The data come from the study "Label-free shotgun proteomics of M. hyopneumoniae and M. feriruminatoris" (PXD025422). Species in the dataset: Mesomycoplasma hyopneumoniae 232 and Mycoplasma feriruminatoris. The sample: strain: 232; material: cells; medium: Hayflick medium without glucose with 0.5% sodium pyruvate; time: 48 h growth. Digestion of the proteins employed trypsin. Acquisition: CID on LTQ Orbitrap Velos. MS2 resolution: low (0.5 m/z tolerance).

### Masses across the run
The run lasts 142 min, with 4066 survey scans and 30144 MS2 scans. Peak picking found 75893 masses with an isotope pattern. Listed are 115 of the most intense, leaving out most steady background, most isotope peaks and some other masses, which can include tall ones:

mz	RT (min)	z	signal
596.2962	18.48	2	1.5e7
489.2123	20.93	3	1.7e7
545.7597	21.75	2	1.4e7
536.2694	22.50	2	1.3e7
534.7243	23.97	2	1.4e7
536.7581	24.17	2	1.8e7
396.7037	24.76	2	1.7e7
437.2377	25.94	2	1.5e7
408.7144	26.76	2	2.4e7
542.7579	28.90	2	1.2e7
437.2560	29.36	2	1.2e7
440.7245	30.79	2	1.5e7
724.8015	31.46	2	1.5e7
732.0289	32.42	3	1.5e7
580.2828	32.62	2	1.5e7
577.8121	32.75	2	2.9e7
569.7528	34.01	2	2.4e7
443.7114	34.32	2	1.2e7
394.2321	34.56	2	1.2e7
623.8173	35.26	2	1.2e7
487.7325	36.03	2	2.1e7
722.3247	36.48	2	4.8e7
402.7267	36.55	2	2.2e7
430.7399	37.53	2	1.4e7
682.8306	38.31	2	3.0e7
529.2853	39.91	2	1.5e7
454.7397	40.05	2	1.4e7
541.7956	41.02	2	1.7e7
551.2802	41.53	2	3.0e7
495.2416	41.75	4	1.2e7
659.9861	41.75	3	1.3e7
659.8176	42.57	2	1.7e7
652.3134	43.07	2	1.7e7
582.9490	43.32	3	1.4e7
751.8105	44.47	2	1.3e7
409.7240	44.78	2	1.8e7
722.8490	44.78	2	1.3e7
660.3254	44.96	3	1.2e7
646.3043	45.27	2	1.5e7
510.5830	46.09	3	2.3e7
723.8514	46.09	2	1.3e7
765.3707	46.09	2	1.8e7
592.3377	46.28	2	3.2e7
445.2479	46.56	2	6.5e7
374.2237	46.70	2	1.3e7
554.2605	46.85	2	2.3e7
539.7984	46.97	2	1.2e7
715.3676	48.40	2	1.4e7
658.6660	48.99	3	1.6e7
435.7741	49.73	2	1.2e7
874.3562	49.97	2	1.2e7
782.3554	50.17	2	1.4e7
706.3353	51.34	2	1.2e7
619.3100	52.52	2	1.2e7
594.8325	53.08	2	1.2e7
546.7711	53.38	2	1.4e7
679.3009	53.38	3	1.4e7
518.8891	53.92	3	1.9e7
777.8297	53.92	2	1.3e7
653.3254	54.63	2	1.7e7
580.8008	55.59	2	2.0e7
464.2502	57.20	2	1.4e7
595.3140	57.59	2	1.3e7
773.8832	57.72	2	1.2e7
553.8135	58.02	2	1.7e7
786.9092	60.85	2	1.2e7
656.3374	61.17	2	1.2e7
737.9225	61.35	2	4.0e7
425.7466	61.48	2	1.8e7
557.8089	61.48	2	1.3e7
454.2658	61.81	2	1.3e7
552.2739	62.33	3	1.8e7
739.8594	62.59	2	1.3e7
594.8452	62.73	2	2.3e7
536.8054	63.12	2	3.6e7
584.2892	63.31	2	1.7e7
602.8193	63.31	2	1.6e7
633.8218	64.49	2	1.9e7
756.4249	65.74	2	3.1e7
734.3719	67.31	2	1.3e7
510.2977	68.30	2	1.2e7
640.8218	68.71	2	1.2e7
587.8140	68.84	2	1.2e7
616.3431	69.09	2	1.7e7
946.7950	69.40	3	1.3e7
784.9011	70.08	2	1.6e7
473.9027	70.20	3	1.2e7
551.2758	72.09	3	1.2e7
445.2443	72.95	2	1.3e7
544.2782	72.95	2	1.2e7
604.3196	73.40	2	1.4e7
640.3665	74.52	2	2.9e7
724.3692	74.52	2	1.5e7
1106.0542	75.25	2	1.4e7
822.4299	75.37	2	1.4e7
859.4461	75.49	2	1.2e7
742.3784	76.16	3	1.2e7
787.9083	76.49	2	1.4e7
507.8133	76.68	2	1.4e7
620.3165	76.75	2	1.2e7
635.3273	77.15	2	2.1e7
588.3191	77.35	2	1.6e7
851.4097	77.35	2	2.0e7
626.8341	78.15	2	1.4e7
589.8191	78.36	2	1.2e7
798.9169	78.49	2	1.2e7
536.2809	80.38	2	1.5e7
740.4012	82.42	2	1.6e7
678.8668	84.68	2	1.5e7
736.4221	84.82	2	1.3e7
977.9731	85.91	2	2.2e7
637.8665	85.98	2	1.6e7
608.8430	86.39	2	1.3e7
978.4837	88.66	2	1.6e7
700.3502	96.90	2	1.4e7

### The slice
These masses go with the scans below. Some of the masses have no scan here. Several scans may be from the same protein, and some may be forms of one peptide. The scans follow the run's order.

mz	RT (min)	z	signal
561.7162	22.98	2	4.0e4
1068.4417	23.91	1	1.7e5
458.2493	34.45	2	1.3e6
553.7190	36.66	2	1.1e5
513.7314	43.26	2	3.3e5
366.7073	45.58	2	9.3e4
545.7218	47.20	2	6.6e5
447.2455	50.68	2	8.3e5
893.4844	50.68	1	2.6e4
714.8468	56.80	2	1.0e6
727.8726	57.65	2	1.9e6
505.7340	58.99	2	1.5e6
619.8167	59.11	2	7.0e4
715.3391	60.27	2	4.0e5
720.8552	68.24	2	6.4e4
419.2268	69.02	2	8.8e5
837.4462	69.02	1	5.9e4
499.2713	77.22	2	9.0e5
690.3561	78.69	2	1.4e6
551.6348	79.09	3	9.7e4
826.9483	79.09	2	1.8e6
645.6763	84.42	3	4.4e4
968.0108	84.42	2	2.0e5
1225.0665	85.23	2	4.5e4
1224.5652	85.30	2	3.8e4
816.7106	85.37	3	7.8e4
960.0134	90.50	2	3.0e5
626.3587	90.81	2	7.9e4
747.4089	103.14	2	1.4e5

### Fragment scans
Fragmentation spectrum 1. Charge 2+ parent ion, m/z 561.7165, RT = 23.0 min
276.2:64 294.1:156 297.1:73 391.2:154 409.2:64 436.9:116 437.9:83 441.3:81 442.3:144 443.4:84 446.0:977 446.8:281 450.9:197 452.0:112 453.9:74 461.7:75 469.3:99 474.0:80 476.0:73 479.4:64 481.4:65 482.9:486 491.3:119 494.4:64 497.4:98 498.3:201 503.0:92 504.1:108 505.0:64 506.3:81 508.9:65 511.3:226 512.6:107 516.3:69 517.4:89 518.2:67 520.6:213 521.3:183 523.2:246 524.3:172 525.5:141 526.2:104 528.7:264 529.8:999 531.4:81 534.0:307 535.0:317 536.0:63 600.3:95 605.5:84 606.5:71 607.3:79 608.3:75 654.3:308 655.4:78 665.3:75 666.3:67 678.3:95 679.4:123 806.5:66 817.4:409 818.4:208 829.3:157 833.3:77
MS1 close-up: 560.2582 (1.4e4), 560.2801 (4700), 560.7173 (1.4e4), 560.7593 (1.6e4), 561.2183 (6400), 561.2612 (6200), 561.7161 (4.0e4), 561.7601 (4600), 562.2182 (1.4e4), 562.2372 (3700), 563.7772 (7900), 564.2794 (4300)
Sequences that fit:
1. TGM[Oxidation]YMNDM[Oxidation]K 0.99
Source protein: Probable cytosol aminopeptidase (pepA, Q600J3, Mesomycoplasma hyopneumoniae)
Fragment assignments: 276.2 (y2-H2O) | 294.1 (y2) | 391.2 (y3-H2O) | 409.2 (y3) | 469.3 (b4) | 482.9 (y7++) | 511.3 (y8++) | 523.2 (y4) | 600.3 (b5) | 654.3 (y5) | 655.4 (y5 M+1) | 817.4 (y6) | 818.4 (y6 M+1) | 829.3 (b7)

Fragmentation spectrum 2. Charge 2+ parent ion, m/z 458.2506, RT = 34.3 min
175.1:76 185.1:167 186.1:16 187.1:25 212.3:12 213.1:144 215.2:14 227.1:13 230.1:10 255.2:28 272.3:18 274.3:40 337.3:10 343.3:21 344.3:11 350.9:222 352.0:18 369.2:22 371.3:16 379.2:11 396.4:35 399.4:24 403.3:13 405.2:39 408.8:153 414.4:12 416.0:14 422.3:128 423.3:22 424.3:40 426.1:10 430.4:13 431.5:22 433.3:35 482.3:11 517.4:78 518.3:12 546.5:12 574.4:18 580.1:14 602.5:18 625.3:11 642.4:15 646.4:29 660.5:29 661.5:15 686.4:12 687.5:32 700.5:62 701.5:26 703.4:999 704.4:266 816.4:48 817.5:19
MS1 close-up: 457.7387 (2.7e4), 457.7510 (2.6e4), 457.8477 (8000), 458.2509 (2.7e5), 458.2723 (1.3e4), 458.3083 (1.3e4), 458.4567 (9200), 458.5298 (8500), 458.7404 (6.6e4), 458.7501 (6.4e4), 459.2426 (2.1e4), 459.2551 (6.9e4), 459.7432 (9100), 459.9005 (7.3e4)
Sequences that fit:
1. VLGENEVR 0.99
Source protein: Probable cytosol aminopeptidase (pepA, Q600J3, Mesomycoplasma hyopneumoniae)
Fragment assignments: 175.1 (y1) | 185.1 (a2) | 213.1 (b2) | 274.3 (y2) | 343.3 (y6-H2O++) | 399.4 (b4) | 408.8 (y7++) | 517.4 (y4) | 518.3 (y4 M+1) | 646.4 (y5) | 703.4 (y6) | 704.4 (y6 M+1) | 816.4 (y7) | 817.5 (y7 M+1)

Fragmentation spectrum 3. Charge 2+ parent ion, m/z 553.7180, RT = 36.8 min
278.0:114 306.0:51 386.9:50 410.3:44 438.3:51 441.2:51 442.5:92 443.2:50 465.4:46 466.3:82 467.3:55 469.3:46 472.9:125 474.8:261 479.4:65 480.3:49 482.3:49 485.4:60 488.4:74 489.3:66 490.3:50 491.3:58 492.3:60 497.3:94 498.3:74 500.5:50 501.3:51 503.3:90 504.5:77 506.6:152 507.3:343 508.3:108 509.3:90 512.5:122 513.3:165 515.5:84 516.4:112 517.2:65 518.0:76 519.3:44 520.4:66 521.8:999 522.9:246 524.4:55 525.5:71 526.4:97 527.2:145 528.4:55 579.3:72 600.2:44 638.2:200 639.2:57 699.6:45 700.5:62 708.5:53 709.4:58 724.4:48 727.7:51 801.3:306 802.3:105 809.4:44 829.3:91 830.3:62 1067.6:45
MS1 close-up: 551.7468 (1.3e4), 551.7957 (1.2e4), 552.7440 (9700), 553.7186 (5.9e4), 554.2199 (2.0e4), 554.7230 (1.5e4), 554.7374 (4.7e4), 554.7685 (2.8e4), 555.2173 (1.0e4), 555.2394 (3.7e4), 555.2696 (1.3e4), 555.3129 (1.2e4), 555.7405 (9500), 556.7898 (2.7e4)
Relative to scan 1, this peptide measures about 16.00 Da lighter. The peaks in common include that scan's b4, b5 and b7. Moved by the same mass, divided by the ion's charge: scan 1's y4 to 507.3, y5 to 638.2, y6 to 801.3, y7++ to 474.8, y8++ to 503.3.
Sequences that fit:
1. TGM[Oxidation]YMNDMK 0.99
Source protein: Probable cytosol aminopeptidase (pepA, Q600J3, Mesomycoplasma hyopneumoniae)
Fragment assignments: 278.0 (y2 or a3) | 306.0 (b3) | 469.3 (b4) | 474.8 (y7++) | 503.3 (y8++) | 507.3 (y4) | 508.3 (y4 M+1) | 600.2 (b5) | 638.2 (y5) | 639.2 (y5 M+1) | 801.3 (y6) | 802.3 (y6 M+1) | 829.3 (b7) | 830.3 (b7 M+1)

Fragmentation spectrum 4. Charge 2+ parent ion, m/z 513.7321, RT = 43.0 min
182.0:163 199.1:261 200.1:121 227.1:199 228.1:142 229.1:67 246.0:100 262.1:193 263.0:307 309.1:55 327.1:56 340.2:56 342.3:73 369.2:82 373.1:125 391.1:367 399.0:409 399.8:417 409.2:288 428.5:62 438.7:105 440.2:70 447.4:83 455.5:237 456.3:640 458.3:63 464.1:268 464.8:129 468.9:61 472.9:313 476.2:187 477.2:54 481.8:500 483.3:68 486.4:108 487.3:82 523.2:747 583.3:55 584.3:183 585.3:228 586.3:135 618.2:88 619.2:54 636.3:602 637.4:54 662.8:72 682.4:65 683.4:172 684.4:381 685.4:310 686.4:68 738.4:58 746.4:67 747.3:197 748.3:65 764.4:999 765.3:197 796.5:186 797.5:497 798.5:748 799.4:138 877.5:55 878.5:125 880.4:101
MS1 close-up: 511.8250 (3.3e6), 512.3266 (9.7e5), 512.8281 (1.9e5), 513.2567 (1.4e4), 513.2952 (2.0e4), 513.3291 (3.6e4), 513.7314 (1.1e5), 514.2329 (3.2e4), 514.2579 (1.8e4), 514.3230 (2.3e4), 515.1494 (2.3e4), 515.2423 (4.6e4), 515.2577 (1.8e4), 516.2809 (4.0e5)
Sequences that fit:
1. DM[Oxidation]QINFDK 0.99
Source protein: Probable cytosol aminopeptidase (pepA, Q600J3, Mesomycoplasma hyopneumoniae)
Fragment assignments: 262.1 (y2) | 263.0 (b2) | 373.1 (b3-H2O) | 391.1 (b3) | 409.2 (y3) | 456.3 (y7++) | 476.2 (a4) | 523.2 (y4) | 618.2 (b5) | 636.3 (y5) | 637.4 (y5 M+1) | 746.4 (y6-H2O) | 747.3 (y6-NH3 or b6-H2O) | 764.4 (y6) | 880.4 (b7)

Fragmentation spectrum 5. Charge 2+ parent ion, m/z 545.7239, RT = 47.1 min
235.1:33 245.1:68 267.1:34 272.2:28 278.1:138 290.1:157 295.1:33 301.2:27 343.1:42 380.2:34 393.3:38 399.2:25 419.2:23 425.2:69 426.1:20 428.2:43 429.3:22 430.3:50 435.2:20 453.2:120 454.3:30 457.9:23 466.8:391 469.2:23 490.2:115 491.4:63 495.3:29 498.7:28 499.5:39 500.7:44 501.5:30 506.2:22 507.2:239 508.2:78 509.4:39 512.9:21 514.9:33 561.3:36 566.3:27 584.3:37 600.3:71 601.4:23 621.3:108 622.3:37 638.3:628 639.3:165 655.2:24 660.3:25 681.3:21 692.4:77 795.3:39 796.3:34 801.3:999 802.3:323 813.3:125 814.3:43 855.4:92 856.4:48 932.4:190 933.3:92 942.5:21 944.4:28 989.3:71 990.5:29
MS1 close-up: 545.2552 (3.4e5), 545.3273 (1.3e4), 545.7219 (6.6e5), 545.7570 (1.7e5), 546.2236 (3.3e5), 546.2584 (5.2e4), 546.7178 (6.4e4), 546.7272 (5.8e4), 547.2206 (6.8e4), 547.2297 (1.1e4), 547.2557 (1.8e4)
Against scan 3, the neutral mass is about 15.99 Da lighter. Recurring here: that scan's y4, y5 and y6. Moved by the same mass, divided by the ion's charge: that scan's b3 to 290.1, b4 to 453.2, b5 to 584.3, b7 to 813.3, y7++ to 466.8.
Sequences that fit:
1. TGMYMNDMK 0.99
Source protein: Probable cytosol aminopeptidase (pepA, Q600J3, Mesomycoplasma hyopneumoniae)
Fragment assignments: 272.2 (b3-H2O) | 278.1 (y2) | 290.1 (b3) | 393.3 (y3) | 435.2 (b4-H2O) | 453.2 (b4) | 454.3 (b4 M+1) | 466.8 (y7++) | 490.2 (y4-NH3) | 507.2 (y4) | 508.2 (y4 M+1) | 566.3 (b5-H2O) | 584.3 (b5) | 621.3 (y5-NH3) | 622.3 (y5-NH3 M+1) | 638.3 (y5) | 639.3 (y5 M+1) | 681.3 (b6-NH3) | 795.3 (b7-H2O) | 801.3 (y6) | 802.3 (y6 M+1) | 813.3 (b7) | 814.3 (b7 M+1) | 932.4 (y7) | 933.3 (y7 M+1) | 944.4 (b8) | 989.3 (y8) | 990.5 (y8 M+1)

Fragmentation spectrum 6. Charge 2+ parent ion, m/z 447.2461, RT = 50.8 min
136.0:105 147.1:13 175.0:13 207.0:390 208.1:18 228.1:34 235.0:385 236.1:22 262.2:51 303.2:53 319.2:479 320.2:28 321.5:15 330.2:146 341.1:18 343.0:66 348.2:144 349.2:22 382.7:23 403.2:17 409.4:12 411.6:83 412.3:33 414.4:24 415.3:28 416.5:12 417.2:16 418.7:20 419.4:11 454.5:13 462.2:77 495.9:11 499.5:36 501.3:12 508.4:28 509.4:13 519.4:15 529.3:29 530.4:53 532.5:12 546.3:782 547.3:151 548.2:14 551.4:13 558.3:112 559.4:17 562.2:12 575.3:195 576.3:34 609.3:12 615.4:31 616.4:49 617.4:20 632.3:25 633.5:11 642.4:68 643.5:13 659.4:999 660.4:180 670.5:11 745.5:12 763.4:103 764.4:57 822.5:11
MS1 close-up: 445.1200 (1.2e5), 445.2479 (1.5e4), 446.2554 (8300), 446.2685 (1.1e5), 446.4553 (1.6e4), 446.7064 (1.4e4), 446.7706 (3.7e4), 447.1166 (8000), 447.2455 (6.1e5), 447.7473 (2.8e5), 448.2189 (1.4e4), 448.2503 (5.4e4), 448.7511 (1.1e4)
Sequences that fit:
1. AYINLGSR 0.99
Source protein: Probable cytosol aminopeptidase (pepA, Q600J3, Mesomycoplasma hyopneumoniae)
Fragment assignments: 136.0 (imm Y) | 207.0 (a2) | 235.0 (b2) | 262.2 (y2) | 319.2 (y3) | 330.2 (b3-H2O) | 348.2 (b3) | 411.6 (y7++) | 414.4 (y4-H2O) | 415.3 (y4-NH3) | 462.2 (b4) | 529.3 (y5-NH3) | 546.3 (y5) | 547.3 (y5 M+1) | 558.3 (b5-NH3) | 559.4 (b5-NH3 M+1) | 575.3 (b5) | 576.3 (b5 M+1) | 615.4 (b6-NH3) | 632.3 (b6) | 633.5 (b6 M+1) | 642.4 (y6-NH3) | 643.5 (y6-NH3 M+1) | 659.4 (y6) | 660.4 (y6 M+1)

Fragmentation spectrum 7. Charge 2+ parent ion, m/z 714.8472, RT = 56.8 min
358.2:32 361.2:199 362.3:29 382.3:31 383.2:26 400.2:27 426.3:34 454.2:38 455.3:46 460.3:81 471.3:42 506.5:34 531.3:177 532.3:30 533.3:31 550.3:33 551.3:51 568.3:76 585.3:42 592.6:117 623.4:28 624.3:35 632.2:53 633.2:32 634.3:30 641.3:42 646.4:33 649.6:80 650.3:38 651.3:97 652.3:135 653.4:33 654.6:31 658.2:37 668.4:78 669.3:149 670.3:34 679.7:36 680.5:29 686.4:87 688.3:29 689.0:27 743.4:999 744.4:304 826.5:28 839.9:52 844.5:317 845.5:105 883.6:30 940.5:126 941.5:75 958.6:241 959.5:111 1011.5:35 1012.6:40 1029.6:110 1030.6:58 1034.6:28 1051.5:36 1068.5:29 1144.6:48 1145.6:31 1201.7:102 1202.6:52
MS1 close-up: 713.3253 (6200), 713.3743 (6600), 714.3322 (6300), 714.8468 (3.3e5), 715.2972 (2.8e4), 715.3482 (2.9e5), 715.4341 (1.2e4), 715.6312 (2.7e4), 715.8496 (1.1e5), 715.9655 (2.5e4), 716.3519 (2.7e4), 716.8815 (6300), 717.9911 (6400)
Sequences that fit:
1. LNGDANTPDAVWR 0.99
Source protein: Probable cytosol aminopeptidase (pepA, Q600J3, Mesomycoplasma hyopneumoniae)
Fragment assignments: 361.2 (y2) | 362.3 (y2 M+1) | 382.3 (b4-H2O) | 400.2 (b4) | 454.2 (b5-NH3) | 460.3 (y3) | 471.3 (b5) | 531.3 (y4) | 532.3 (y4 M+1) | 568.3 (b6-NH3) | 585.3 (b6) | 592.6 (y11-H2O++) | 646.4 (y5) | 668.4 (b7-H2O) | 669.3 (b7-NH3) | 670.3 (b7-NH3 M+1) | 686.4 (b7) | 743.4 (y6) | 744.4 (y6 M+1) | 826.5 (y7-H2O) | 844.5 (y7) | 845.5 (y7 M+1) | 940.5 (y8-H2O) | 958.6 (y8) | 959.5 (y8 M+1) | 1011.5 (y9-H2O) | 1012.6 (y9-NH3) | 1029.6 (y9) | 1030.6 (y9 M+1) | 1051.5 (b11-NH3) | 1068.5 (b11) | 1144.6 (y10) | 1145.6 (y10 M+1) | 1201.7 (y11) | 1202.6 (y11 M+1)

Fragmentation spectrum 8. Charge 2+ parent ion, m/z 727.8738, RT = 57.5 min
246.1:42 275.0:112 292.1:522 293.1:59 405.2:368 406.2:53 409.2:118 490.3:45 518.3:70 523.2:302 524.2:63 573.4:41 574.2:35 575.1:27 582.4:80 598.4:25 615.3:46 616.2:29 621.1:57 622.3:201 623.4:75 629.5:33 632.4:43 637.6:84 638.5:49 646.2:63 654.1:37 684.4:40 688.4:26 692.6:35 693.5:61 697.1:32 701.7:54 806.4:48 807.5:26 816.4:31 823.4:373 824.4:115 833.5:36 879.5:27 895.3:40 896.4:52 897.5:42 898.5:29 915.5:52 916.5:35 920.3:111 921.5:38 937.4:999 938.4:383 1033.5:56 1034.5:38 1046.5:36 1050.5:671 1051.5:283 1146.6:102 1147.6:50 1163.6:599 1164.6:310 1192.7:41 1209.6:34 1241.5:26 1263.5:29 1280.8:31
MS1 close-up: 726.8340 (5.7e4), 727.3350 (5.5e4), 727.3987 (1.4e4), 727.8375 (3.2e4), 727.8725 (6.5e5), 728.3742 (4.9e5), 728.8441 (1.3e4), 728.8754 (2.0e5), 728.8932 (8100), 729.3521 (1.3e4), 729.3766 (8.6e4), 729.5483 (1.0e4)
Sequences that fit:
1. YQIINNSVNYAR 0.99
Source protein: Probable cytosol aminopeptidase (pepA, Q600J3, Mesomycoplasma hyopneumoniae)
Fragment assignments: 246.1 (y2) | 275.0 (b2-NH3) | 292.1 (b2) | 405.2 (b3) | 406.2 (b3 M+1) | 409.2 (y3) | 490.3 (a4) | 518.3 (b4) | 523.2 (y4) | 524.2 (y4 M+1) | 582.4 (y10++) | 615.3 (b5-NH3) | 622.3 (y5) | 623.4 (y5 M+1) | 632.4 (b5) | 806.4 (y7-NH3) | 807.5 (y7-NH3 M+1) | 816.4 (b7-NH3) | 823.4 (y7) | 824.4 (y7 M+1) | 833.5 (b7) | 915.5 (b8-NH3) | 916.5 (b8-NH3 M+1) | 920.3 (y8-NH3) | 921.5 (y8-NH3 M+1) | 937.4 (y8) | 938.4 (y8 M+1) | 1033.5 (y9-NH3) | 1034.5 (y9-NH3 M+1) | 1046.5 (b9) | 1050.5 (y9) | 1051.5 (y9 M+1) | 1146.6 (y10-NH3) | 1147.6 (y10-NH3 M+1) | 1163.6 (y10) | 1164.6 (y10 M+1) | 1209.6 (b10) | 1263.5 (b11-NH3)

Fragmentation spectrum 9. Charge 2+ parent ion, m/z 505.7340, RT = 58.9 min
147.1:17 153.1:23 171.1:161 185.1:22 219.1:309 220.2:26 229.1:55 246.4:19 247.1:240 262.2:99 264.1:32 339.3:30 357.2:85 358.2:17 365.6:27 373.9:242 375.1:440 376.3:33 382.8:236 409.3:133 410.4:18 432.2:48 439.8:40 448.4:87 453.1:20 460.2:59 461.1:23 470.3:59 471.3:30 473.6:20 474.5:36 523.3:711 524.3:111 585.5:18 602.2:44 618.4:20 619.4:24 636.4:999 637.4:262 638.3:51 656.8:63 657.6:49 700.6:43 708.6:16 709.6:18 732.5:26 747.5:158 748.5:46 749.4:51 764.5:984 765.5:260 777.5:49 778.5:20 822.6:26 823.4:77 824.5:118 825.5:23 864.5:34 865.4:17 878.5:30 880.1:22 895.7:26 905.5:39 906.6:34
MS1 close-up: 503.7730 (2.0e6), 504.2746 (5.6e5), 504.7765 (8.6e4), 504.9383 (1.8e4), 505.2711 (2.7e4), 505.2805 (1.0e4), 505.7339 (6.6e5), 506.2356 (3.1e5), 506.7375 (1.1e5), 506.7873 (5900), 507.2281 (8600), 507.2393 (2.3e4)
Against scan 4, this peptide measures about 16.00 Da lighter. Shared peaks include scan 4's y2, y3, y4, y5 and y6. Moved by the same mass, divided by the ion's charge: scan 4's b2 to 247.1, b3 to 375.1, b5 to 602.2, b7 to 864.5, y7++ to 448.4.
Sequences that fit:
1. DMQINFDK 0.99
Source protein: Probable cytosol aminopeptidase (pepA, Q600J3, Mesomycoplasma hyopneumoniae)
Fragment assignments: 147.1 (y1) | 219.1 (a2) | 229.1 (b2-H2O) | 247.1 (b2) | 262.2 (y2) | 357.2 (b3-H2O) | 373.9 (y6-H2O++) | 375.1 (b3) | 376.3 (b3 M+1) | 382.8 (y6++) | 409.3 (y3) | 410.4 (y3 M+1) | 448.4 (y7++) | 460.2 (a4) | 470.3 (b4-H2O) | 523.3 (y4) | 524.3 (y4 M+1) | 602.2 (b5) | 618.4 (y5-H2O) | 619.4 (y5-NH3) | 636.4 (y5) | 637.4 (y5 M+1) | 747.5 (y6-NH3) | 748.5 (y6-NH3 M+1) | 749.4 (b6) | 764.5 (y6) | 765.5 (y6 M+1) | 864.5 (b7) | 865.4 (b7 M+1) | 878.5 (y7-NH3)

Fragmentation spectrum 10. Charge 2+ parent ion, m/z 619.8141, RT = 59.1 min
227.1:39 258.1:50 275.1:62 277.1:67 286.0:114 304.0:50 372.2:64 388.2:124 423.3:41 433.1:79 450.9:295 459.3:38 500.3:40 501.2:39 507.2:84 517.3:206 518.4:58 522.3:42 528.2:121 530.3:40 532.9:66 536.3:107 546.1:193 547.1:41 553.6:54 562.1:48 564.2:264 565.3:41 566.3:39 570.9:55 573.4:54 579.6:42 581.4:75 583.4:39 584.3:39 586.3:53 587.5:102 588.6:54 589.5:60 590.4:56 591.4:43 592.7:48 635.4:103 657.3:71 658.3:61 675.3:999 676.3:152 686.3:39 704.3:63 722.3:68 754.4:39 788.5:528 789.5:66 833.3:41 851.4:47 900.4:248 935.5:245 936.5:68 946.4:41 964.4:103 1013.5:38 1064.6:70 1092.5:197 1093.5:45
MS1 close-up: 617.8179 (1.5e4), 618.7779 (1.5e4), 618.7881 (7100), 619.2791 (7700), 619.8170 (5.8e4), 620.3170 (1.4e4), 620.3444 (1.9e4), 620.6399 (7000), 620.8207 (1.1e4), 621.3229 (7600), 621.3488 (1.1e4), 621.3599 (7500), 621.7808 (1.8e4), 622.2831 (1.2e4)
Sequences that fit:
1. SSEFLASEIQK 0.99
Source protein: Probable cytosol aminopeptidase (pepA, Q600J3, Mesomycoplasma hyopneumoniae)
Fragment assignments: 258.1 (y2-NH3) | 275.1 (y2) | 286.0 (b3-H2O) | 304.0 (b3) | 388.2 (y3) | 433.1 (b4-H2O) | 500.3 (y4-NH3) | 517.3 (y4) | 518.4 (y4 M+1) | 536.3 (a5) | 564.2 (b5) | 565.3 (b5 M+1) | 586.3 (y5-H2O) | 635.4 (b6) | 657.3 (y6-H2O) | 675.3 (y6) | 676.3 (y6 M+1) | 704.3 (b7-H2O) | 722.3 (b7) | 788.5 (y7) | 789.5 (y7 M+1) | 833.3 (b8-H2O) | 851.4 (b8) | 935.5 (y8) | 946.4 (b9-H2O) | 964.4 (b9) | 1064.6 (y9) | 1092.5 (b10) | 1093.5 (b10 M+1)

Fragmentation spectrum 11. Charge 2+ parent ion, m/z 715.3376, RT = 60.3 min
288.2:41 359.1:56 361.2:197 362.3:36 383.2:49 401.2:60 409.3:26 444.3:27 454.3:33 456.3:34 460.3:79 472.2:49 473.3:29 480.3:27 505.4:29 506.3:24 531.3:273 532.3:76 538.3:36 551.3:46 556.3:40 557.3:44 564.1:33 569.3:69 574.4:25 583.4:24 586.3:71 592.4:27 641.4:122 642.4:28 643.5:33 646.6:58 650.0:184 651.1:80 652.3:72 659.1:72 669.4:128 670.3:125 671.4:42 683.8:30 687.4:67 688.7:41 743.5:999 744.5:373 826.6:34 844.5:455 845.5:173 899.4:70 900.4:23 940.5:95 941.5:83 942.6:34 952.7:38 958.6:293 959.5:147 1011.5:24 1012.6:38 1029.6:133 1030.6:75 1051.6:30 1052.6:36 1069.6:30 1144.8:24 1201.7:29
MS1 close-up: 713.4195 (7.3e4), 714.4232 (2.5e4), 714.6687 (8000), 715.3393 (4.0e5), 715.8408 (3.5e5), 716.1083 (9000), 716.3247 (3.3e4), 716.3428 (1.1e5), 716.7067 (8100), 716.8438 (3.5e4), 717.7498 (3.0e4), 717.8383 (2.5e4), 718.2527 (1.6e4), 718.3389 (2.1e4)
Relative to scan 7, the neutral mass is about 0.98 Da heavier. The peaks in common include that scan's y3, y4, y6, y7, y8, y9, y10 and y11.
Sequences that fit:
1. LN[Deamidated]GDANTPDAVWR 0.98
Source protein: Probable cytosol aminopeptidase (pepA, Q600J3, Mesomycoplasma hyopneumoniae)
Fragment assignments: 361.2 (y2) | 362.3 (y2 M+1) | 383.2 (b4-H2O) | 401.2 (b4) | 444.3 (a5) | 454.3 (b5-H2O) | 460.3 (y3) | 472.2 (b5) | 531.3 (y4) | 532.3 (y4 M+1) | 569.3 (b6-NH3) | 586.3 (b6) | 650.0 (y12-H2O++) | 669.4 (b7-H2O) | 687.4 (b7) | 743.5 (y6) | 744.5 (y6 M+1) | 844.5 (y7) | 845.5 (y7 M+1) | 899.4 (b9) | 900.4 (b9 M+1) | 940.5 (y8-H2O) | 958.6 (y8) | 959.5 (y8 M+1) | 1011.5 (y9-H2O) | 1012.6 (y9-NH3) | 1029.6 (y9) | 1030.6 (y9 M+1) | 1051.6 (b11-H2O) | 1052.6 (b11-NH3) | 1069.6 (b11) | 1144.8 (y10) | 1201.7 (y11)

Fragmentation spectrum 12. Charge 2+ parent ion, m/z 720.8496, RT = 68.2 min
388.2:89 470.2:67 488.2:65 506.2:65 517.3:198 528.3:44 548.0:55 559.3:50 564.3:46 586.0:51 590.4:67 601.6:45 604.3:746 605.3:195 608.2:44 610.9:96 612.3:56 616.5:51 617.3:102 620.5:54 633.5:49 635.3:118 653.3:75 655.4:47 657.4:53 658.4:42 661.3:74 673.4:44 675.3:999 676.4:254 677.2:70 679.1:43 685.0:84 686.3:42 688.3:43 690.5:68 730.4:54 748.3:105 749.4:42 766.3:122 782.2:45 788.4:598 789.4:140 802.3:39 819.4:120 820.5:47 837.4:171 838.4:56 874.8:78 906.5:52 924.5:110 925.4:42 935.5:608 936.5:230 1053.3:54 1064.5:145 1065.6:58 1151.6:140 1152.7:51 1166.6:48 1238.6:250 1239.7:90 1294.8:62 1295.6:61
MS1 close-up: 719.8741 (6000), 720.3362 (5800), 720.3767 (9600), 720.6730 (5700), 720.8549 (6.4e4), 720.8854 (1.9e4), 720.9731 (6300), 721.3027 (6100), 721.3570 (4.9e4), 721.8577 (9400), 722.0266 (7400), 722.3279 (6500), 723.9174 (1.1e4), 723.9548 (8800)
Relative to scan 10, this peptide measures about 202.07 Da heavier. Shared peaks include that scan's y3, y4, y6, y7, y8 and y9. Moved by the same mass: scan 10's b3 to 506.2 (b5 here), b5 to 766.3 (b7 here), b6 to 837.4 (b8 here), b7 to 924.5 (b9 here), b8 to 1053.3 (b10 here).
Sequences that fit:
1. MASSEFLASEIQK 0.90
Source protein: Probable cytosol aminopeptidase (pepA, Q600J3, Mesomycoplasma hyopneumoniae)
Fragment assignments: 388.2 (y3) | 488.2 (b5-H2O) | 506.2 (b5) | 517.3 (y4) | 604.3 (y5) | 605.3 (y5 M+1) | 610.9 (y11-H2O++) | 635.3 (b6-H2O) | 653.3 (b6) | 655.4 (y12++) | 657.4 (y6-H2O) | 675.3 (y6) | 676.4 (y6 M+1) | 748.3 (b7-H2O) | 749.4 (b7-H2O M+1) | 766.3 (b7) | 788.4 (y7) | 789.4 (y7 M+1) | 819.4 (b8-H2O) | 820.5 (b8-H2O M+1) | 837.4 (b8) | 838.4 (b8 M+1) | 906.5 (b9-H2O) | 924.5 (b9) | 925.4 (b9 M+1) | 935.5 (y8) | 936.5 (y8 M+1) | 1053.3 (b10) | 1064.5 (y9) | 1065.6 (y9 M+1) | 1151.6 (y10) | 1152.7 (y10 M+1) | 1166.6 (b11) | 1238.6 (y11) | 1239.7 (y11 M+1)

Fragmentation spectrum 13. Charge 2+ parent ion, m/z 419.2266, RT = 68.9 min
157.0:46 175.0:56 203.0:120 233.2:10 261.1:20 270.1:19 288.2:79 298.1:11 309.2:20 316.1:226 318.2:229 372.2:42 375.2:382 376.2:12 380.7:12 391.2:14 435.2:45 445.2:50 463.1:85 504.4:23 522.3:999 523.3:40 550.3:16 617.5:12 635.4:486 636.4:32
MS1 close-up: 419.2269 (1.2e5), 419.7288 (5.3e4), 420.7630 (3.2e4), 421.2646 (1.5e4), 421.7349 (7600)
Sequences that fit:
1. SDIFSLR 0.99
Source protein: Probable cytosol aminopeptidase (pepA, Q600J3, Mesomycoplasma hyopneumoniae)
Fragment assignments: 157.0 (y1-H2O) | 203.0 (b2) | 298.1 (b3-H2O) | 309.2 (y5-H2O++) | 316.1 (b3) | 318.2 (y5++) | 375.2 (y3) | 376.2 (y3 M+1) | 435.2 (a4) | 445.2 (b4-H2O) | 463.1 (b4) | 504.4 (y4-H2O) | 522.3 (y4) | 523.3 (y4 M+1) | 635.4 (y5) | 636.4 (y5 M+1)

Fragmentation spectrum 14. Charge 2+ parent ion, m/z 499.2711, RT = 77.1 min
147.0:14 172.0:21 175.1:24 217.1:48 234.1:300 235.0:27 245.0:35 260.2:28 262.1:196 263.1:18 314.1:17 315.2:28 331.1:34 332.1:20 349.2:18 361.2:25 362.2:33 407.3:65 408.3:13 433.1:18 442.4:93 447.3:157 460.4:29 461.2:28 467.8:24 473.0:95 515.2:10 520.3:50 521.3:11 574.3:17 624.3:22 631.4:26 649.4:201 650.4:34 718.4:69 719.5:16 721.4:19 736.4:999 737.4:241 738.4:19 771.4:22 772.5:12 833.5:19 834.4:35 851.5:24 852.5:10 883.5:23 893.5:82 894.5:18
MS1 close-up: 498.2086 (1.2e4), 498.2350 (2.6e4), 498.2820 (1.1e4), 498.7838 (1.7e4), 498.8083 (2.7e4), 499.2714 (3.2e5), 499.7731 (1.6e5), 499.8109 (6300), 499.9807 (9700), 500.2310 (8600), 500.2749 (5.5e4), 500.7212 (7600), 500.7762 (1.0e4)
Sequences that fit:
1. NFSEIFIK 0.99
Source protein: Probable cytosol aminopeptidase (pepA, Q600J3, Mesomycoplasma hyopneumoniae)
Fragment assignments: 234.1 (a2) | 245.0 (b2-NH3) | 260.2 (y2) | 262.1 (b2) | 331.1 (b3-H2O) | 407.3 (y3) | 408.3 (y3 M+1) | 442.4 (y7++) | 520.3 (y4) | 521.3 (y4 M+1) | 631.4 (y5-H2O) | 649.4 (y5) | 650.4 (y5 M+1) | 718.4 (y6-H2O) | 719.5 (y6-H2O M+1) | 736.4 (y6) | 737.4 (y6 M+1) | 834.4 (b7-NH3) | 851.5 (b7) | 852.5 (b7 M+1) | 883.5 (y7)

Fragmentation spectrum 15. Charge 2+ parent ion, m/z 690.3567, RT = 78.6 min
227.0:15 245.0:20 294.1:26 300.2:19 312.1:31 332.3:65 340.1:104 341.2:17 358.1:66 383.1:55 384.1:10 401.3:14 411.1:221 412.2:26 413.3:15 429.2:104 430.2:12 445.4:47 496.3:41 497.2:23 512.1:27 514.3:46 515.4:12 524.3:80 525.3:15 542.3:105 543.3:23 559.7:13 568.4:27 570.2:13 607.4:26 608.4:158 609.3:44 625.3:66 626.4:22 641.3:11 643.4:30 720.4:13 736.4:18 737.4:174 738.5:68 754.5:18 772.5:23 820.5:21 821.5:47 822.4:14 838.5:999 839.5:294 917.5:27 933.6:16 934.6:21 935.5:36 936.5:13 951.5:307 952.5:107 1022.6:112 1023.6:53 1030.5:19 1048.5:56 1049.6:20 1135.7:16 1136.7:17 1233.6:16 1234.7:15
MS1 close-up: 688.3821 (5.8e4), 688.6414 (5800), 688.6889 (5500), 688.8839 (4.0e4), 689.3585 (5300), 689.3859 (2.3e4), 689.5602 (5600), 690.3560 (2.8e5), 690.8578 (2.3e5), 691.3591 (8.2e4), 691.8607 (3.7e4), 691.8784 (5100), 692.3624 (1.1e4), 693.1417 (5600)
Sequences that fit:
1. EDLAITEYLGQK 0.99
Source protein: Probable cytosol aminopeptidase (pepA, Q600J3, Mesomycoplasma hyopneumoniae)
Fragment assignments: 332.3 (y3) | 340.1 (b3-H2O) | 358.1 (b3) | 411.1 (b4-H2O) | 429.2 (b4) | 430.2 (b4 M+1) | 445.4 (y4) | 514.3 (a5) | 524.3 (b5-H2O) | 525.3 (b5-H2O M+1) | 542.3 (b5) | 543.3 (b5 M+1) | 568.4 (y10++) | 608.4 (y5) | 609.3 (y5 M+1) | 625.3 (b6-H2O) | 626.4 (b6-H2O M+1) | 643.4 (b6) | 737.4 (y6) | 738.5 (y6 M+1) | 772.5 (b7) | 820.5 (y7-H2O) | 821.5 (y7-NH3) | 822.4 (y7-NH3 M+1) | 838.5 (y7) | 839.5 (y7 M+1) | 917.5 (b8-H2O) | 934.6 (y8-NH3) | 935.5 (b8) | 936.5 (b8 M+1) | 951.5 (y8) | 952.5 (y8 M+1) | 1022.6 (y9) | 1023.6 (y9 M+1) | 1048.5 (b9) | 1049.6 (b9 M+1)

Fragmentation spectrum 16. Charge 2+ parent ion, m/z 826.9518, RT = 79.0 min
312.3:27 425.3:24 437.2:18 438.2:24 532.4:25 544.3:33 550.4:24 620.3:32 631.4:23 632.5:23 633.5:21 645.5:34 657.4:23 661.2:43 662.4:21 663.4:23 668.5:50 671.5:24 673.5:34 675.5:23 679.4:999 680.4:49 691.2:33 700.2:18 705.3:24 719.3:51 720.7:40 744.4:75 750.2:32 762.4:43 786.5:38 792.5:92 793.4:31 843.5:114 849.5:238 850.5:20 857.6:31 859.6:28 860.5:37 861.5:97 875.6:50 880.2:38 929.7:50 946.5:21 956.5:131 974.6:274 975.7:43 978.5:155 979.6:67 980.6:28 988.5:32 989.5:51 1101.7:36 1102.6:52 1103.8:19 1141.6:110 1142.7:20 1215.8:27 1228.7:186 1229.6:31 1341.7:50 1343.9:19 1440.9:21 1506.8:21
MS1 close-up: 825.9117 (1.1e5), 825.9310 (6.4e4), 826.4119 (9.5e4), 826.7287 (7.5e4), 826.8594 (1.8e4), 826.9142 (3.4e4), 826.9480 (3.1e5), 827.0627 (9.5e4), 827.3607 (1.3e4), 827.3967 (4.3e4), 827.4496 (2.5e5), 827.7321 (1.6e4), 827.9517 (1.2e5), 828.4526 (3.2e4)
Sequences that fit:
1. LVVISYEGLPGSQYK 0.99
Source protein: Probable cytosol aminopeptidase (pepA, Q600J3, Mesomycoplasma hyopneumoniae)
Fragment assignments: 312.3 (b3) | 425.3 (b4) | 438.2 (y3) | 657.4 (b6-H2O) | 671.5 (y12++) | 675.5 (b6) | 679.4 (y6) | 680.4 (y6 M+1) | 786.5 (b7-H2O) | 792.5 (y7) | 793.4 (y7 M+1) | 843.5 (b8-H2O) | 849.5 (y8) | 850.5 (y8 M+1) | 861.5 (b8) | 956.5 (b9-H2O) | 974.6 (b9) | 975.7 (b9 M+1) | 978.5 (y9) | 979.6 (y9 M+1) | 1141.6 (y10) | 1142.7 (y10 M+1) | 1215.8 (b12) | 1228.7 (y11) | 1229.6 (y11 M+1) | 1341.7 (y12) | 1343.9 (b13) | 1440.9 (y13) | 1506.8 (b14)

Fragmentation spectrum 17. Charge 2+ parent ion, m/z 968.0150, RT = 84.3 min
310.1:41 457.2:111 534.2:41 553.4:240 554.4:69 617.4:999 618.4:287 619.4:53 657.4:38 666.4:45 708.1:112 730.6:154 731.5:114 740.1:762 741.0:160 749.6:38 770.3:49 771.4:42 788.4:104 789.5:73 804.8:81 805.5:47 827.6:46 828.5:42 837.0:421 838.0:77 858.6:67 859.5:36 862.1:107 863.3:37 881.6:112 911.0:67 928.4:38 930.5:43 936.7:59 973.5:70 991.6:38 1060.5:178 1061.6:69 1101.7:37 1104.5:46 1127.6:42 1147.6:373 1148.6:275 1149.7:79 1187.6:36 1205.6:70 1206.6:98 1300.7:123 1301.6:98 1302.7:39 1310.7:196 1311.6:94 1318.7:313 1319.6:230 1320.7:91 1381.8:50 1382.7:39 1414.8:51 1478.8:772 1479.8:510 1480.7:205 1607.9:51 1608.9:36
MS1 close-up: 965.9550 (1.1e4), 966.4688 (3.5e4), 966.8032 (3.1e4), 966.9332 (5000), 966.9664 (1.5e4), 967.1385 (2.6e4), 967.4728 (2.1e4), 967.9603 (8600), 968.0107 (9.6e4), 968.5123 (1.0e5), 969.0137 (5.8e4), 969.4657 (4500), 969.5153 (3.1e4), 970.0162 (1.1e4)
Sequences that fit:
1. ITIEPAYSDSQIPM[Oxidation]LIK 0.99
Source protein: Probable cytosol aminopeptidase (pepA, Q600J3, Mesomycoplasma hyopneumoniae)
Fragment assignments: 310.1 (b3-H2O) | 457.2 (b4) | 554.4 (b5) | 617.4 (y5) | 618.4 (y5 M+1) | 730.6 (y6) | 740.1 (y13++) | 770.3 (b7-H2O) | 788.4 (b7) | 804.8 (y14++) | 858.6 (y7) | 859.5 (y7 M+1) | 928.4 (y8-NH3) | 973.5 (b9-NH3) | 1060.5 (y9) | 1061.6 (y9 M+1) | 1147.6 (y10) | 1148.6 (y10 M+1) | 1187.6 (b11-H2O) | 1205.6 (b11) | 1300.7 (b12-H2O) | 1310.7 (y11) | 1311.6 (y11 M+1) | 1318.7 (b12) | 1319.6 (b12 M+1) | 1381.8 (y12) | 1382.7 (y12 M+1) | 1478.8 (y13) | 1479.8 (y13 M+1) | 1607.9 (y14) | 1608.9 (y14 M+1)

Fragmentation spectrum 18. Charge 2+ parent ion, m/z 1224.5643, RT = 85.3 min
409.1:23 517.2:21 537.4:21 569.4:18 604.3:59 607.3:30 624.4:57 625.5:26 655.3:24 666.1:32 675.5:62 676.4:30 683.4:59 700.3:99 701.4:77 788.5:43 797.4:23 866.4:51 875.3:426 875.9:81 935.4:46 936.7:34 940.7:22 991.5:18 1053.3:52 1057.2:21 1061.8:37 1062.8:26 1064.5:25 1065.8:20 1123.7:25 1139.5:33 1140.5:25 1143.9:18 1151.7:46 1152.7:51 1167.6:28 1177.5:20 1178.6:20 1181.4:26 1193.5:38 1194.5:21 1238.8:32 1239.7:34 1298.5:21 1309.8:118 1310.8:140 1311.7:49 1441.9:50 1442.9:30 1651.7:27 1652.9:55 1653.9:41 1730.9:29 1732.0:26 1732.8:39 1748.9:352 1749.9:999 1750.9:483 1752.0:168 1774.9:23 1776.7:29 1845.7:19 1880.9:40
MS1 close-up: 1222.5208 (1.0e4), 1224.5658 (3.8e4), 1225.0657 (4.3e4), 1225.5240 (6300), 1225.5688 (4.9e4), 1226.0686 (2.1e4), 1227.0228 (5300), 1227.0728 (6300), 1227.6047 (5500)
Against scan 12, the neutral mass is about 1007.43 Da heavier. Recurring here: that scan's y4, y5, y6, y7, y8, y9, y10 and y11.
Sequences that fit:
1. YYQNMPPNMASSEFLASEIQK 0.99
Source protein: Probable cytosol aminopeptidase (pepA, Q600J3, Mesomycoplasma hyopneumoniae)
Fragment assignments: 517.2 (y4) | 569.4 (b4) | 604.3 (y5) | 675.5 (y6) | 676.4 (y6 M+1) | 683.4 (b5-NH3) | 700.3 (b5) | 788.5 (y7) | 797.4 (b6) | 866.4 (a7) | 875.3 (y16++) | 935.4 (y8) | 940.7 (y17++) | 991.5 (b8-NH3) | 1064.5 (y9) | 1139.5 (b9) | 1140.5 (b9 M+1) | 1151.7 (y10) | 1193.5 (b10-NH3) | 1194.5 (b10-NH3 M+1) | 1238.8 (y11) | 1309.8 (y12) | 1651.7 (y15) | 1730.9 (y16-H2O) | 1732.0 (y16-H2O M+1) | 1748.9 (y16)

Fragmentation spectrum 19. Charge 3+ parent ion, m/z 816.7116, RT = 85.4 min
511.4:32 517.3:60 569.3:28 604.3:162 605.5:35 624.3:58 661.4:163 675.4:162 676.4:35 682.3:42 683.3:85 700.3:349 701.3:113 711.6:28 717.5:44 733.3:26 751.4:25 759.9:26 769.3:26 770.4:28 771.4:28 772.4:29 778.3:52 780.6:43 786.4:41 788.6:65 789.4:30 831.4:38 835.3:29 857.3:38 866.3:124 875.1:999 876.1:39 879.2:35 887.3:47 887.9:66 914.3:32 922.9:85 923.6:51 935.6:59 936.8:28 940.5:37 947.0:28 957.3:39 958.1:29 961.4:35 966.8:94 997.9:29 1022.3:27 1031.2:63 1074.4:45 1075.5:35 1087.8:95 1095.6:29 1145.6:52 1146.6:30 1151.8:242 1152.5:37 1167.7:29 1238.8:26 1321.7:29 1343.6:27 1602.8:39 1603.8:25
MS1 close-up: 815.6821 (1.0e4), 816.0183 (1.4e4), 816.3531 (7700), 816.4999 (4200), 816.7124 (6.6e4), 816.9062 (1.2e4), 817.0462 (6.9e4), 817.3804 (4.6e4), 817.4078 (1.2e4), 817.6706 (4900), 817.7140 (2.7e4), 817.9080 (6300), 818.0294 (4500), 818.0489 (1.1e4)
The same neutral mass as scan 18, in a different charge state and at about the same time. Shared peaks include scan 18's y4, y5, y6, y7, y8, y11, y16++ and y17++.
Sequences that fit:
1. YYQNMPPNMASSEFLASEIQK 0.99
Source protein: Probable cytosol aminopeptidase (pepA, Q600J3, Mesomycoplasma hyopneumoniae)
Fragment assignments: 517.3 (y4) | 569.3 (b4) | 604.3 (y5) | 605.5 (y5 M+1) | 675.4 (y6) | 676.4 (y6 M+1) | 682.3 (b5-H2O) | 683.3 (b5-NH3) | 700.3 (b5) | 701.3 (b5 M+1) | 788.6 (y7) | 789.4 (y7 M+1) | 866.3 (y16-H2O++ or a7) | 875.1 (y16++) | 922.9 (b16++) | 935.6 (y8) | 936.8 (y8 M+1) | 940.5 (y17++) | 966.8 (b17++) | 1031.2 (b18++) | 1087.8 (b19++) | 1151.8 (b20++ or y10) | 1238.8 (y11)

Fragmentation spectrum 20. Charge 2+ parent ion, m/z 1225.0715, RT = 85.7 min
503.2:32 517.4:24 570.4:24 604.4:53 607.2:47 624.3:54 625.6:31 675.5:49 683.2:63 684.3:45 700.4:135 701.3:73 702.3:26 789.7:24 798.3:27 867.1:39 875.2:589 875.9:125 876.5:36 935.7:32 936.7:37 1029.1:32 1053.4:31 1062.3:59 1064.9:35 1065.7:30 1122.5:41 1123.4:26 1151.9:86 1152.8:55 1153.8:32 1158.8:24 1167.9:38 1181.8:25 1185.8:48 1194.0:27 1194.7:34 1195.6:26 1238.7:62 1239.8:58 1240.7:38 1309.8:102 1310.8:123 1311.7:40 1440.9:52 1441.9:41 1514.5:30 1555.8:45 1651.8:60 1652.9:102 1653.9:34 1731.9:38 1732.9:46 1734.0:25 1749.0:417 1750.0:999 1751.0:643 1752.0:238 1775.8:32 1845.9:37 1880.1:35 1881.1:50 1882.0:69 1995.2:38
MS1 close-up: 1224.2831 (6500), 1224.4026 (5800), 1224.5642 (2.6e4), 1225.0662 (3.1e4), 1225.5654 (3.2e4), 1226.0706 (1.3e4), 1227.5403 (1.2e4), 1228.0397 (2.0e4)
Sequences that fit:
1. YYQNMPPN[Deamidated]MASSEFLASEIQK 0.45
2. YYQN[Deamidated]MPPNMASSEFLASEIQK 0.40
3. YYQ[Deamidated]NMPPNMASSEFLASEIQK 0.05
Source protein: Probable cytosol aminopeptidase (pepA, Q600J3, Mesomycoplasma hyopneumoniae)
Fragment assignments for the leading candidate: 517.4 (y4) | 604.4 (y5) | 675.5 (y6) | 700.4 (b5) | 701.3 (b5 M+1) | 875.2 (y16++) | 876.5 (b7-H2O) | 935.7 (y8) | 1062.3 (y19++) | 1122.5 (b9-H2O) | 1123.4 (b9-H2O M+1) | 1151.9 (y10) | 1152.8 (y10 M+1) | 1194.7 (b10-NH3) | 1195.6 (b10-NH3 M+1) | 1238.7 (y11) | 1239.8 (y11 M+1) | 1309.8 (y12) | 1440.9 (y13) | 1441.9 (y13 M+1) | 1555.8 (y14) | 1652.9 (y15) | 1653.9 (y15 M+1) | 1731.9 (y16-H2O) | 1732.9 (y16-NH3) | 1734.0 (y16-NH3 M+1) | 1750.0 (y16) | 1751.0 (y16 M+1) | 1845.9 (b16) | 1881.1 (y17) | 1882.0 (y17 M+1)

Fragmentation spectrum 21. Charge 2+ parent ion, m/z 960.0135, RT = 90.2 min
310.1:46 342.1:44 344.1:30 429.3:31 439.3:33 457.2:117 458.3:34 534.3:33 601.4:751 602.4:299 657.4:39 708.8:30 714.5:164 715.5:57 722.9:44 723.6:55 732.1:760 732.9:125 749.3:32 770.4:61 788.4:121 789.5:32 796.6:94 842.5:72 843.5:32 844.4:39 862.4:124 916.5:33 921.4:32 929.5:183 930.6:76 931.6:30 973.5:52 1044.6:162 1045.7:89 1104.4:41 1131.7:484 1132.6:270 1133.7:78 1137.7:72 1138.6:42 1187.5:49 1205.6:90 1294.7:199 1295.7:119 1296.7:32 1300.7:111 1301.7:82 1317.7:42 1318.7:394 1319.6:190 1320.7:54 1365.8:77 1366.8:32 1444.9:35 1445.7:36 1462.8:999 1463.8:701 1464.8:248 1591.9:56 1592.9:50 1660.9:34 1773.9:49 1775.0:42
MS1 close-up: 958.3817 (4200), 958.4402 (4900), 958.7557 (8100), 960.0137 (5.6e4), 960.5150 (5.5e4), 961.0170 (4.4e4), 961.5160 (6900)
Relative to scan 17, the neutral mass is about 16.00 Da lighter. The peaks in common include that scan's b4, b7, b11 and b12. Shifted by that mass: that scan's y5 to 601.4, y6 to 714.5, y7 to 842.5, y9 to 1044.6, y10 to 1131.7.
Sequences that fit:
1. ITIEPAYSDSQIPMLIK 0.99
Source protein: Probable cytosol aminopeptidase (pepA, Q600J3, Mesomycoplasma hyopneumoniae)
Fragment assignments: 310.1 (b3-H2O) | 429.3 (a4) | 439.3 (b4-H2O) | 457.2 (b4) | 458.3 (b4 M+1) | 601.4 (y5) | 602.4 (y5 M+1) | 714.5 (y6) | 715.5 (y6 M+1) | 722.9 (y13-H2O++) | 732.1 (y13++) | 770.4 (b7-H2O) | 788.4 (b7) | 789.5 (b7 M+1) | 796.6 (y14++) | 842.5 (y7) | 843.5 (y7 M+1) | 929.5 (y8) | 930.6 (y8 M+1) | 973.5 (b9-NH3) | 1044.6 (y9) | 1045.7 (y9 M+1) | 1131.7 (y10) | 1132.6 (y10 M+1) | 1187.5 (b11-H2O) | 1205.6 (b11) | 1294.7 (y11) | 1295.7 (y11 M+1) | 1300.7 (b12-H2O) | 1301.7 (b12-H2O M+1) | 1318.7 (b12) | 1319.6 (b12 M+1) | 1365.8 (y12) | 1366.8 (y12 M+1) | 1444.9 (y13-H2O) | 1445.7 (y13-NH3) | 1462.8 (y13) | 1463.8 (y13 M+1) | 1591.9 (y14) | 1592.9 (y14 M+1)

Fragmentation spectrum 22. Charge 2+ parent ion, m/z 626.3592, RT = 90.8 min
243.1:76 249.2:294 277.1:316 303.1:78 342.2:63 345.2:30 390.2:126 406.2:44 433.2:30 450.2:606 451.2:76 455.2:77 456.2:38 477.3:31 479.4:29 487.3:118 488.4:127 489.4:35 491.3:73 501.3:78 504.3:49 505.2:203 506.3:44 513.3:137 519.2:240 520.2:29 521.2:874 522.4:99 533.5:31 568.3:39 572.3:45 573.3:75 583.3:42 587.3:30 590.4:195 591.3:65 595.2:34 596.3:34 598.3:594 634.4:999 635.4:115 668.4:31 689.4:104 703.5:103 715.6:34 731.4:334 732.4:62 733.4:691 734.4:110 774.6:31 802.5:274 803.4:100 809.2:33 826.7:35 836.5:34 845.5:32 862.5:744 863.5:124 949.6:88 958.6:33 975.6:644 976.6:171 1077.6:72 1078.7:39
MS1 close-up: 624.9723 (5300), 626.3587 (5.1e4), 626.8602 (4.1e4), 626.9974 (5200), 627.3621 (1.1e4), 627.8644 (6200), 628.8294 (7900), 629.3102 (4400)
Sequences that fit:
1. YLIEVIAFQR 0.99
Source protein: Probable cytosol aminopeptidase (pepA, Q600J3, Mesomycoplasma hyopneumoniae)
Fragment assignments: 249.2 (a2) | 277.1 (b2) | 303.1 (y2) | 390.2 (b3) | 433.2 (y3-NH3) | 450.2 (y3) | 451.2 (y3 M+1) | 488.4 (y8++) | 491.3 (a4) | 501.3 (b4-H2O) | 519.2 (b4) | 520.2 (b4 M+1) | 521.2 (y4) | 522.4 (y4 M+1) | 590.4 (a5) | 634.4 (y5) | 635.4 (y5 M+1) | 703.5 (a6) | 731.4 (b6) | 732.4 (b6 M+1) | 733.4 (y6) | 734.4 (y6 M+1) | 802.5 (b7) | 803.4 (b7 M+1) | 845.5 (y7-NH3) | 862.5 (y7) | 863.5 (y7 M+1) | 949.6 (b8) | 975.6 (y8) | 976.6 (y8 M+1) | 1077.6 (b9) | 1078.7 (b9 M+1)

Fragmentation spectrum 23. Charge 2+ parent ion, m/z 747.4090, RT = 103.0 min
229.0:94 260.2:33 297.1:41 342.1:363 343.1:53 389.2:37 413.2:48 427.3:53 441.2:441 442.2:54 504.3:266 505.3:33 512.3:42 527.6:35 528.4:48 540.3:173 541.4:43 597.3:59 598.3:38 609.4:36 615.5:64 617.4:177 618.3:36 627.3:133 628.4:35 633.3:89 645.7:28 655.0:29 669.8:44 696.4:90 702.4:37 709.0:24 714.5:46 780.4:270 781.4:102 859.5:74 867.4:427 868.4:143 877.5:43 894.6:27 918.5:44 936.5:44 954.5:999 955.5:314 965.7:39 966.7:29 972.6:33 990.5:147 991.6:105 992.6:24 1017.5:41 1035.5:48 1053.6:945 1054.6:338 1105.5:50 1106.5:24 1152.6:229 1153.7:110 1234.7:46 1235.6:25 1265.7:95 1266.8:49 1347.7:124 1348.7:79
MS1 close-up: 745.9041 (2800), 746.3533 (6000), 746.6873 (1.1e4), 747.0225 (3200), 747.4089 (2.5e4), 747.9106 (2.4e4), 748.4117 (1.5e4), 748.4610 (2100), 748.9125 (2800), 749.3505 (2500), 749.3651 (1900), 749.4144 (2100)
Sequences that fit:
1. DILVVSSYLDELK 0.99
Source protein: Probable cytosol aminopeptidase (pepA, Q600J3, Mesomycoplasma hyopneumoniae)
Fragment assignments: 229.0 (b2) | 260.2 (y2) | 342.1 (b3) | 389.2 (y3) | 413.2 (a4) | 441.2 (b4) | 442.2 (b4 M+1) | 504.3 (y4) | 505.3 (y4 M+1) | 512.3 (a5) | 540.3 (b5) | 541.4 (b5 M+1) | 609.4 (b6-H2O) | 617.4 (y5) | 618.3 (y5 M+1) | 627.3 (b6) | 628.4 (b6 M+1) | 633.3 (y11++) | 696.4 (b7-H2O) | 714.5 (b7) | 780.4 (y6) | 781.4 (y6 M+1) | 859.5 (b8-H2O) | 867.4 (y7) | 868.4 (y7 M+1) | 877.5 (b8) | 936.5 (y8-H2O) | 954.5 (y8) | 955.5 (y8 M+1) | 972.6 (b9-H2O) | 990.5 (b9) | 991.6 (b9 M+1) | 1035.5 (y9-H2O) | 1053.6 (y9) | 1054.6 (y9 M+1) | 1105.5 (b10) | 1106.5 (b10 M+1) | 1152.6 (y10) | 1153.7 (y10 M+1) | 1234.7 (b11) | 1235.6 (b11 M+1) | 1265.7 (y11) | 1266.8 (y11 M+1) | 1347.7 (b12) | 1348.7 (b12 M+1)

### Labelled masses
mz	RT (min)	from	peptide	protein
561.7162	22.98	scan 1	TGM[Oxidation]YMNDM[Oxidation]K	pepA
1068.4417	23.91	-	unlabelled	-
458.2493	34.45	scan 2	VLGENEVR	pepA
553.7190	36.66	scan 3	TGM[Oxidation]YMNDMK	pepA
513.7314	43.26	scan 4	DM[Oxidation]QINFDK	pepA
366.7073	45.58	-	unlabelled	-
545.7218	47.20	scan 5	TGMYMNDMK	pepA
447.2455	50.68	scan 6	AYINLGSR	pepA
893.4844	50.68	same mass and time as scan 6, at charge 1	AYINLGSR	pepA
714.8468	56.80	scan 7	LNGDANTPDAVWR	pepA
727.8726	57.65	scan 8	YQIINNSVNYAR	pepA
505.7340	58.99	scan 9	DMQINFDK	pepA
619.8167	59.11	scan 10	SSEFLASEIQK	pepA
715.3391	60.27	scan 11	LN[Deamidated]GDANTPDAVWR	pepA
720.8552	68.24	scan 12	MASSEFLASEIQK	pepA
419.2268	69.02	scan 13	SDIFSLR	pepA
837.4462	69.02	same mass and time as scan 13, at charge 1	SDIFSLR	pepA
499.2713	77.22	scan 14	NFSEIFIK	pepA
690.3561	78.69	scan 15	EDLAITEYLGQK	pepA
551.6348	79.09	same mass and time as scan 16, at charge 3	LVVISYEGLPGSQYK	pepA
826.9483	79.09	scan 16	LVVISYEGLPGSQYK	pepA
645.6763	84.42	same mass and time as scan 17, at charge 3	ITIEPAYSDSQIPM[Oxidation]LIK	pepA
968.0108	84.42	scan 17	ITIEPAYSDSQIPM[Oxidation]LIK	pepA
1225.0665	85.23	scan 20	YYQNMPPN[Deamidated]MASSEFLASEIQK (uncertain)	pepA
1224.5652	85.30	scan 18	YYQNMPPNMASSEFLASEIQK	pepA
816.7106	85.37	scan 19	YYQNMPPNMASSEFLASEIQK	pepA
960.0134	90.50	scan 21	ITIEPAYSDSQIPMLIK	pepA
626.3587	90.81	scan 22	YLIEVIAFQR	pepA
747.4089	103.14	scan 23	DILVVSSYLDELK	pepA

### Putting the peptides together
- Scans 1, 2, 3, 4, 5, 6, 7, 8, 9, 10, 11, 12, 13, 14, 15, 16, 17, 18, 19, 20, 21, 22 and 23: 16 peptides of Probable cytosol aminopeptidase (pepA, Q600J3, Mesomycoplasma hyopneumoniae). These scans cover residues 3-10, 20-48, 50-57, 79-86, 94-110, 122-134, 140-172, 184-191, 211-225, 244-252 and 288-300 of its 459 residues.